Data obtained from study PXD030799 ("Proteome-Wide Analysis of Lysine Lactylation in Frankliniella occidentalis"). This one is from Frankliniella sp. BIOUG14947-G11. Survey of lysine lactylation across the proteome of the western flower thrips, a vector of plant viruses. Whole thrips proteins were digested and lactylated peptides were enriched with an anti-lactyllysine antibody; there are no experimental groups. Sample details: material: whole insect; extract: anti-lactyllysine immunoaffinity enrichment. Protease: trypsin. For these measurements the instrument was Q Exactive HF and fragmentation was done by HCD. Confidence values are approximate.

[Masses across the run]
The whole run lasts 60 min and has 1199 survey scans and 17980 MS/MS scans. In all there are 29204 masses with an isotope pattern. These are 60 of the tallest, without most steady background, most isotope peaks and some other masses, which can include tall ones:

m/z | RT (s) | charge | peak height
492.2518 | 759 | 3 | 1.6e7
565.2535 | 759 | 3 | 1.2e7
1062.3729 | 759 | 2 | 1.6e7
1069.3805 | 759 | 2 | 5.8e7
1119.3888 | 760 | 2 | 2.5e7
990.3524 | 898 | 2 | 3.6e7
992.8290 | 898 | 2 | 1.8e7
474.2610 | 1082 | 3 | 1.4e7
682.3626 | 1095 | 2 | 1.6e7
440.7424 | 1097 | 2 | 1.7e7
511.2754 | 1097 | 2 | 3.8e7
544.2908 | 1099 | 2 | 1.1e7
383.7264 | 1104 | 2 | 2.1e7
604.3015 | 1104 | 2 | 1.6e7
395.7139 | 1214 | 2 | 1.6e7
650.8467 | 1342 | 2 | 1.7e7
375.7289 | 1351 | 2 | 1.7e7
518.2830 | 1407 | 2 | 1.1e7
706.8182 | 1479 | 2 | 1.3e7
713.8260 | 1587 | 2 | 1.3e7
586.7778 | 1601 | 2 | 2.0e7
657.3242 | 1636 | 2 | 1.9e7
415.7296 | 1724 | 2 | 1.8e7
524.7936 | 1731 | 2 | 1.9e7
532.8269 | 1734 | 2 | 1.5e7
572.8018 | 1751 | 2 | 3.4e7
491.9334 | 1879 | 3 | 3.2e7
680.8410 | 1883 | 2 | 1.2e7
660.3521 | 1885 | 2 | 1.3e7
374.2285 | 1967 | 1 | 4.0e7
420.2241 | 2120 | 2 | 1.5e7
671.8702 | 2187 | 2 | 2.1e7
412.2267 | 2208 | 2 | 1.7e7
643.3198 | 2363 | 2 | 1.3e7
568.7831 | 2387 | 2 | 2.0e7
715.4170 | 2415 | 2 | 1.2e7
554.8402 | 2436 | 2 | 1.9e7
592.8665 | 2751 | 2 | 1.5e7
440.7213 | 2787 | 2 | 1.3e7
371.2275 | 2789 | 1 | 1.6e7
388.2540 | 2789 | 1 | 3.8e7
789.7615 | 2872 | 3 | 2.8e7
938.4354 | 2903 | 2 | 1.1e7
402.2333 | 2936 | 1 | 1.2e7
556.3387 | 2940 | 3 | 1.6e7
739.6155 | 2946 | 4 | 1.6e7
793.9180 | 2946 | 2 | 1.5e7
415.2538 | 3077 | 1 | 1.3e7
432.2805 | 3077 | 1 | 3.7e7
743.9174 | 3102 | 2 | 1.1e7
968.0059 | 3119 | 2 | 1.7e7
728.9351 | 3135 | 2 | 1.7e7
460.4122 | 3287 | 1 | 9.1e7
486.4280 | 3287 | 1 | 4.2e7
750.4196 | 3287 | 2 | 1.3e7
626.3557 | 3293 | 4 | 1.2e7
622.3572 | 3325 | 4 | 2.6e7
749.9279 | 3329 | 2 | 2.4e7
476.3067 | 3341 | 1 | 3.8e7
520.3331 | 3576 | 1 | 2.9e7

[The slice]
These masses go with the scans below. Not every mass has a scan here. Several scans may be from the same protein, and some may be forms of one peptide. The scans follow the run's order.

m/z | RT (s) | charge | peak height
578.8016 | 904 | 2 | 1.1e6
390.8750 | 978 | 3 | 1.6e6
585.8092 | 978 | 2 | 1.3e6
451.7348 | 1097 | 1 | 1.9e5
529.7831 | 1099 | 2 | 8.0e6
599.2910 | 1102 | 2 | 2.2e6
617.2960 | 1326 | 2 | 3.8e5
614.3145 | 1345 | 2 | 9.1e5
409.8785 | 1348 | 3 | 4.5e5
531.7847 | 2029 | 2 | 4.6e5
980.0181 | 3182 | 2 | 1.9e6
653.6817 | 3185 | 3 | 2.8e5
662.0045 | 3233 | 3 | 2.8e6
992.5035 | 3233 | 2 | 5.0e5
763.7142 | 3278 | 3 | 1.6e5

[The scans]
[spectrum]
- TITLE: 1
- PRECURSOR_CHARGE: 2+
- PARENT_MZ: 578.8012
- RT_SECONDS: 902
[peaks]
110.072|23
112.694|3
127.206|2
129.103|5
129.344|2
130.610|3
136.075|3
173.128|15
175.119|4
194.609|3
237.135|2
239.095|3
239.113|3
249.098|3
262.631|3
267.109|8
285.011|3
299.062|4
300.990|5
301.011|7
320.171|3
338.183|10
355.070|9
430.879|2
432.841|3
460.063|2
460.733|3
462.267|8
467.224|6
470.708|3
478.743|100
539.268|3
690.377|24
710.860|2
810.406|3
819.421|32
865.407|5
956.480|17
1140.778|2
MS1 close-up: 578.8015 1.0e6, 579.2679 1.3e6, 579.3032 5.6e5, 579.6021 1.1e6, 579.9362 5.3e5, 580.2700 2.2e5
Leading candidate: TVHELDK(cm)TR
Certainty: moderate, 75%
Also possible: none close
Peak identities:
y1 175.12
y3 462.27
y5 690.38
y6 819.42
y7 956.48
y7^2 478.74
b3 338.18
b4 467.22
b3-H2O 320.17
a2 173.13
internal-VH 237.14
internal-HE-CO 239.11
internal-HE-H2O 249.10
internal-HE 267.11
imm H 110.07

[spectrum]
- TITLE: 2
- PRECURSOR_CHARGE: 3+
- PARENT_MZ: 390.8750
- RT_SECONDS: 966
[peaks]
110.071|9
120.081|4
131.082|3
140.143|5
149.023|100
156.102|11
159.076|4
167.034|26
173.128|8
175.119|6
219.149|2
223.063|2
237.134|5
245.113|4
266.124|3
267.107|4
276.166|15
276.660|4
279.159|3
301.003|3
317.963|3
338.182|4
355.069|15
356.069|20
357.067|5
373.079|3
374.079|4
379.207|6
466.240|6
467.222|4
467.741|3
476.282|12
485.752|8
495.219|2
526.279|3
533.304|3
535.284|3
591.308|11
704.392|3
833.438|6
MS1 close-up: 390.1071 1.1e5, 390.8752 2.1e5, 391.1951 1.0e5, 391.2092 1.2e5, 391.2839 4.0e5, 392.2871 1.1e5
Leading candidate: TVHELDK(lac)TR
Certainty: high, 90%
Also possible: none close
Peak identities:
y1 175.12
y2 276.17
y3 476.28
y4 591.31
y5 704.39
y6 833.44
y7^2 485.75
y8^2 535.28
b3 338.18
b4 467.22
y8-H2O^2 526.28
a2 173.13
internal-HELD 495.22
imm H 110.07

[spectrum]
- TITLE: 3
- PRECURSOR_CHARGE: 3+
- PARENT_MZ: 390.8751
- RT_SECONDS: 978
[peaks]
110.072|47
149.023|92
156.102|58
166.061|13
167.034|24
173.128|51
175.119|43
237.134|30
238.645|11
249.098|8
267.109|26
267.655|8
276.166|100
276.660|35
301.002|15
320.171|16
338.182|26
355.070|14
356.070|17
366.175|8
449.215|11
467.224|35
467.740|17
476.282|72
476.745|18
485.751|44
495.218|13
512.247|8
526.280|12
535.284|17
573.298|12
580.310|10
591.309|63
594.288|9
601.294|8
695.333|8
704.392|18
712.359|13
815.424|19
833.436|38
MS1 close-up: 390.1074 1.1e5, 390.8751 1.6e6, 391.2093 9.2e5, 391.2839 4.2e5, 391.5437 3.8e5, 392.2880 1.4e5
Same precursor as scan 2 and at about the same time. Recurring here: that scan's y1, y2, y3, y4, y5, y6, y7^2 and y8^2.
Leading candidate: TVHELDK(lac)TR
Certainty: high, 90%
Also possible: none close
Peak identities:
y1 175.12
y2 276.17
y3 476.28
y3^2 238.65
y4 591.31
y5 704.39
y6 833.44
y7^2 485.75
y8^2 535.28
b3 338.18
b4 467.22
b5 580.31
b6 695.33
y4-H2O 573.30
y6-H2O 815.42
y7-H2O^2 476.75
y8-H2O^2 526.28
b3-H2O 320.17
b4-H2O 449.22
a2 173.13
internal-VH 237.13
internal-HE-H2O 249.10
internal-HE 267.11
internal-VHE 366.18
internal-HELD 495.22
imm H 110.07

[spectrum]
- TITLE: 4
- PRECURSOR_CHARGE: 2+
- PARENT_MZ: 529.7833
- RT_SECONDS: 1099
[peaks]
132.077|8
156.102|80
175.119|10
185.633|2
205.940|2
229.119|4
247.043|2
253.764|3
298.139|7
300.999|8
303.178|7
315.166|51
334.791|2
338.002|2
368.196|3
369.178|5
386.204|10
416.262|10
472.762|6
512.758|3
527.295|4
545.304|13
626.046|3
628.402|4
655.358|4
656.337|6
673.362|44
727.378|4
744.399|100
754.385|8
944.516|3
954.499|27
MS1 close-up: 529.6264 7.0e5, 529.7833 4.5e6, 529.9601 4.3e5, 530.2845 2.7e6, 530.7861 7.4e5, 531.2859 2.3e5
Leading candidate: NK(lac)AQELQR
Certainty: high, 90%
Also possible: none close
Peak identities:
y1 175.12
y2 303.18
y3 416.26
y4 545.30
y5 673.36
y6 744.40
y7 944.52
y7^2 472.76
b2 315.17
b3 386.20
y4-H2O 527.30
y5-H2O 655.36
y5-NH3 656.34
y6-NH3 727.38
b2-NH3 298.14
b3-H2O 368.20
b3-NH3 369.18

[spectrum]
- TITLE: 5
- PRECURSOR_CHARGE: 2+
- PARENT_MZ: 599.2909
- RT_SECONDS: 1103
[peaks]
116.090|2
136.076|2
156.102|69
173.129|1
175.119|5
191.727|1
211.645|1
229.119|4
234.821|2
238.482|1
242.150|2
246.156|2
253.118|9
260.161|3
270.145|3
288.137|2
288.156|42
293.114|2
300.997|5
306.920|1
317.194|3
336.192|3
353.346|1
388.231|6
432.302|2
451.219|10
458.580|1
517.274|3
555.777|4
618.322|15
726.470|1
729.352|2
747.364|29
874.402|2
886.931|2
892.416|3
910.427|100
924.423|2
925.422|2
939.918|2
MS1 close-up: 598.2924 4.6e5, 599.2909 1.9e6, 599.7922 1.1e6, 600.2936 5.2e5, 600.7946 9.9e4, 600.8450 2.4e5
Leading candidate: SK(lac)YETEAAAR
Certainty: high, 90%
Also possible: none close
Peak identities:
y1 175.12
y2 246.16
y3 317.19
y4 388.23
y5 517.27
y6 618.32
y7 747.36
y8 910.43
y9^2 555.78
b2 288.16
b3 451.22
y7-H2O 729.35
y8-H2O 892.42
b2-H2O 270.15
a2 260.16
internal-YE 293.11
imm Y 136.08

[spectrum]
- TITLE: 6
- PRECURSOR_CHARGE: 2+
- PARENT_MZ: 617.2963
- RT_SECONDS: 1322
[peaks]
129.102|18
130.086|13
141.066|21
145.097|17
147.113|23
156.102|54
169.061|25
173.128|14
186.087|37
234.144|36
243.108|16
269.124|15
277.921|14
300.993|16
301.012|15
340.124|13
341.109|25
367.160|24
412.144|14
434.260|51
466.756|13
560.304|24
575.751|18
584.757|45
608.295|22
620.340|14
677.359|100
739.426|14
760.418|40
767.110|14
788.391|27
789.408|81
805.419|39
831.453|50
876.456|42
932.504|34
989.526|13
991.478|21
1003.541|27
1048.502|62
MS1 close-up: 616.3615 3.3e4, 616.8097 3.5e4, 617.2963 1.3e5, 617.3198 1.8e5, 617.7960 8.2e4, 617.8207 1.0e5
Leading candidate: ANGDAQGWK(lac)SK
Certainty: high, 90%
Also possible: none close
Peak identities:
y1 147.11
y2 234.14
y3 434.26
y4 620.34
y5 677.36
y6 805.42
y7 876.46
y8 991.48
y9 1048.50
b2 186.09
b3 243.11
y1-H2O 129.10
y1-NH3 130.09
y6-NH3 788.39
b2-NH3 169.06
b4-H2O 340.12
b4-NH3 341.11
b5-NH3 412.14
p-H2O^2 608.30

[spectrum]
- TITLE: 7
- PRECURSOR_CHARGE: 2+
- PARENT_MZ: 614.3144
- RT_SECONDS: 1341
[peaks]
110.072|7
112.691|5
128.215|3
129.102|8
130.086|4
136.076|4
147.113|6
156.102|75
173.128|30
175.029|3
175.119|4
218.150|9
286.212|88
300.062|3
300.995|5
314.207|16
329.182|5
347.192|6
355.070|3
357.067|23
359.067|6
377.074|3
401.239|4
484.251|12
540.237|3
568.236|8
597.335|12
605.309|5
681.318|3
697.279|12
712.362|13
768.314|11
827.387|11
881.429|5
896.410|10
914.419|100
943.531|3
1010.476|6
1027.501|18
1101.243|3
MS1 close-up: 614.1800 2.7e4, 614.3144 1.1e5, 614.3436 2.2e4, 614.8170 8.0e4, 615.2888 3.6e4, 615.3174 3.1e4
Leading candidate: K(lac)LSDDLHEAK
Certainty: high, 90%
Also possible: none close
Peak identities:
y1 147.11
y2 218.15
y3 347.19
y4 484.25
y5 597.34
y6 712.36
y7 827.39
y8 914.42
y9 1027.50
b2 314.21
b3 401.24
b7 881.43
b8 1010.48
y1-H2O 129.10
y1-NH3 130.09
y3-H2O 329.18
y8-H2O 896.41
a1 173.13
a2 286.21
p-H2O^2 605.31
imm H 110.07

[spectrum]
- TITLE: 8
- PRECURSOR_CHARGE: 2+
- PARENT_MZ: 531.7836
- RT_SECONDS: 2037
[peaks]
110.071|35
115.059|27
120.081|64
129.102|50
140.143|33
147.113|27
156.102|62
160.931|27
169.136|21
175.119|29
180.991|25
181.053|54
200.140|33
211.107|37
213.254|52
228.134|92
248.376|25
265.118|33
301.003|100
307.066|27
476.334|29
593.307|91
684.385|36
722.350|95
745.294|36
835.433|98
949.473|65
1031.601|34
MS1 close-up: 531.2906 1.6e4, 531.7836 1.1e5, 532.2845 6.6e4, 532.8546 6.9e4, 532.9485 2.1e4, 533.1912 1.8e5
Leading candidate: INIEMK(lac)SR
Certainty: moderate, 75%
Also possible: none close
Peak identities:
y1 175.12
y4 593.31
y5 722.35
y6 835.43
y7 949.47
b2 228.13
b2-NH3 211.11
a2 200.14

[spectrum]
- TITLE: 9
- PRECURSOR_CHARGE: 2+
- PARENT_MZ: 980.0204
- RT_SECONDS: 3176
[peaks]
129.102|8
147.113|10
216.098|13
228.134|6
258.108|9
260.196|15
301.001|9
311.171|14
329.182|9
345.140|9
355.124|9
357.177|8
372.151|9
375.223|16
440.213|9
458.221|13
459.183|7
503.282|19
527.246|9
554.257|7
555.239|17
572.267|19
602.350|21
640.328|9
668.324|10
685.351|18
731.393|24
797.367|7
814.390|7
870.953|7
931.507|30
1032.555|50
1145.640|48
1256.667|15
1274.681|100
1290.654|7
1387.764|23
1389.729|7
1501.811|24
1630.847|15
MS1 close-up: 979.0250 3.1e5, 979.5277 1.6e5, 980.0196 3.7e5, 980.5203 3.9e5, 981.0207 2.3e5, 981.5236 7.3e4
Leading candidate: LSQENIELTK(lac)EVQDLK
Certainty: high, 90%
Also possible: none close
Peak identities:
y1 147.11
y2 260.20
y3 375.22
y4 503.28
y5 602.35
y6 731.39
y7 931.51
y8 1032.56
y9 1145.64
y10 1274.68
y11 1387.76
y12 1501.81
y13 1630.85
b3 329.18
b4 458.22
b5 572.27
b6 685.35
b7 814.39
y1-H2O 129.10
y10-H2O 1256.67
y14-H2O^2 870.95
b3-H2O 311.17
b4-H2O 440.21
b5-H2O 554.26
b5-NH3 555.24
b6-NH3 668.32
b7-NH3 797.37
internal-SQ 216.10
internal-NI 228.13
internal-QE 258.11
internal-SQE 345.14
internal-ENI 357.18
internal-QEN 372.15
internal-SQEN 459.18

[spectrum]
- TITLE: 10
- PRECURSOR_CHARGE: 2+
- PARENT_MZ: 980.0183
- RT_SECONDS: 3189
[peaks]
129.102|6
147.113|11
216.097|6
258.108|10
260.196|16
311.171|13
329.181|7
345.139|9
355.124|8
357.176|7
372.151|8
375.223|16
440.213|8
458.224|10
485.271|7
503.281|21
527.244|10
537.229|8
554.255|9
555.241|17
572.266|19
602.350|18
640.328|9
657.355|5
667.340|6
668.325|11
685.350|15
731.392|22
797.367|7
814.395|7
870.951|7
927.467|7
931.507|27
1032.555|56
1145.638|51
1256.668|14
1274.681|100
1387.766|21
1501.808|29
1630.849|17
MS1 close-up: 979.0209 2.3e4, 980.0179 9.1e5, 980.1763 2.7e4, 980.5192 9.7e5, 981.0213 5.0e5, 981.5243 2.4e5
Same precursor as scan 9 and at about the same time. The peaks in common include scan 9's y6, y7, y8, y9, y10, y11, y12 and y13.
Leading candidate: LSQENIELTK(lac)EVQDLK
Certainty: high, 90%
Also possible: none close
Peak identities:
y1 147.11
y2 260.20
y3 375.22
y4 503.28
y5 602.35
y6 731.39
y7 931.51
y8 1032.56
y9 1145.64
y10 1274.68
y11 1387.77
y12 1501.81
y13 1630.85
b3 329.18
b4 458.22
b5 572.27
b6 685.35
b7 814.40
y1-H2O 129.10
y4-H2O 485.27
y10-H2O 1256.67
y14-H2O^2 870.95
b3-H2O 311.17
b4-H2O 440.21
b5-H2O 554.26
b5-NH3 555.24
b6-H2O 667.34
b6-NH3 668.33
b7-NH3 797.37
a6 657.36
internal-SQ 216.10
internal-QE 258.11
internal-SQE 345.14
internal-ENI 357.18
internal-QEN 372.15

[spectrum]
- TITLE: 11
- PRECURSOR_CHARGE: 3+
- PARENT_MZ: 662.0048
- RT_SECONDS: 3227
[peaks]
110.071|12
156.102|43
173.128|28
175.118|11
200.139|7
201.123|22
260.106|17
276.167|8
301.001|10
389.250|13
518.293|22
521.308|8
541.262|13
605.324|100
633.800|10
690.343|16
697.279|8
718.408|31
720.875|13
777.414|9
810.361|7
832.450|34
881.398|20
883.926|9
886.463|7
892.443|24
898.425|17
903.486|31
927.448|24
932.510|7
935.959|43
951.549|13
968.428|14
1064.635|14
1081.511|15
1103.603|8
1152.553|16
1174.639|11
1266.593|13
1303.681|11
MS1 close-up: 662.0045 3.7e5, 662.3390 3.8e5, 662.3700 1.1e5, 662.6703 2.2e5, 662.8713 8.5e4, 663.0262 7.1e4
Leading candidate: LSDDLHEAK(lac)ANLSELTR
Certainty: high, 90%
Also possible: none close
Peak identities:
y1 175.12
y2 276.17
y3 389.25
y4 518.29
y5 605.32
y6 718.41
y7 832.45
y8 903.49
y9 1103.60
y10 1174.64
y11 1303.68
y12^2 720.88
y13^2 777.41
y15^2 892.44
y16^2 935.96
b2 201.12
b7 810.36
b8 881.40
b9 1081.51
b9^2 541.26
b10 1152.55
b11 1266.59
b11^2 633.80
b12^2 690.34
y8-NH3 886.46
y15-NH3^2 883.93
y16-NH3^2 927.45
a2 173.13
imm H 110.07

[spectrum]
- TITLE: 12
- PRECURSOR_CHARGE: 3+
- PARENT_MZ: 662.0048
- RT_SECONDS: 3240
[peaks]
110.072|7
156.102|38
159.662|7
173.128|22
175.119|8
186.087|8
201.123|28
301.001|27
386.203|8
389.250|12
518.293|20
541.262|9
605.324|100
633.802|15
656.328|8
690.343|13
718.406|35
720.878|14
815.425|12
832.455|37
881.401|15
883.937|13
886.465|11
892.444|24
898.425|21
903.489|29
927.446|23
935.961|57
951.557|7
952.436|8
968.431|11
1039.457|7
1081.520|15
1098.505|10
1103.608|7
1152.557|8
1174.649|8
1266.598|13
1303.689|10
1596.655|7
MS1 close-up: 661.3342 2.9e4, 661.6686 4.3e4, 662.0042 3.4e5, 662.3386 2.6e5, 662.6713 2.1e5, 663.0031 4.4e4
Same precursor as scan 11 and at about the same time. Shared peaks include scan 11's y7, y8, y9, y10, y11, y12^2, y15^2 and y16^2.
Leading candidate: LSDDLHEAK(lac)ANLSELTR
Certainty: high, 90%
Also possible: none close
Peak identities:
y1 175.12
y3 389.25
y4 518.29
y5 605.32
y6 718.41
y7 832.46
y8 903.49
y9 1103.61
y10 1174.65
y11 1303.69
y12^2 720.88
y15^2 892.44
y16^2 935.96
b2 201.12
b8 881.40
b9 1081.52
b9^2 541.26
b10 1152.56
b11 1266.60
b11^2 633.80
b12^2 690.34
y7-NH3 815.43
y8-NH3 886.47
y15-NH3^2 883.94
y16-NH3^2 927.45
a2 173.13
p-NH3^3 656.33
internal-AN 186.09
internal-K(lac)AN 386.20
imm H 110.07

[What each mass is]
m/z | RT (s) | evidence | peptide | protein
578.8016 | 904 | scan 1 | TVHELDK(cm)TR (uncertain) | Paramyosin (A0A9C6XB10), if the peptide is right
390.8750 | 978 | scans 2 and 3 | TVHELDK(lac)TR | Paramyosin (A0A9C6XB10)
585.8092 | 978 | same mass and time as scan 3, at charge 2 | TVHELDK(lac)TR | Paramyosin (A0A9C6XB10)
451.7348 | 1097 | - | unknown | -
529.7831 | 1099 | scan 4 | NK(lac)AQELQR | Paramyosin (A0A9C6XB10)
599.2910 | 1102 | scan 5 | SK(lac)YETEAAAR | Paramyosin (A0A9C6XB10)
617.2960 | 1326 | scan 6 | ANGDAQGWK(lac)SK | Paramyosin (A0A9C6XB10)
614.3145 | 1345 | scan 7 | K(lac)LSDDLHEAK | Paramyosin (A0A9C6XB10)
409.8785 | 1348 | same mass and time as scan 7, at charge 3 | K(lac)LSDDLHEAK | Paramyosin (A0A9C6XB10)
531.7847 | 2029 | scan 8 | INIEMK(lac)SR (uncertain) | Paramyosin (A0A9C6XB10), if the peptide is right
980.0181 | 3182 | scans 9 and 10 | LSQENIELTK(lac)EVQDLK | Paramyosin (A0A9C6XB10)
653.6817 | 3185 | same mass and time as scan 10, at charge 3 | LSQENIELTK(lac)EVQDLK | Paramyosin (A0A9C6XB10)
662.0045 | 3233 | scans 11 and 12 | LSDDLHEAK(lac)ANLSELTR | Paramyosin (A0A9C6XB10)
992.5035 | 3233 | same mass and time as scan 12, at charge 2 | LSDDLHEAK(lac)ANLSELTR | Paramyosin (A0A9C6XB10)
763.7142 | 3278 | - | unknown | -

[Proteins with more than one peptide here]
- Scans 2, 3, 4, 5, 6, 7, 9, 10, 11 and 12: 7 peptides of Paramyosin (LOC113214604, A0A9C6XB10, Frankliniella occidentalis). These scans cover residues 177-192, 261-279, 373-389 and 401-418 of its 484 residues. Scans 1 and 8 may belong here too.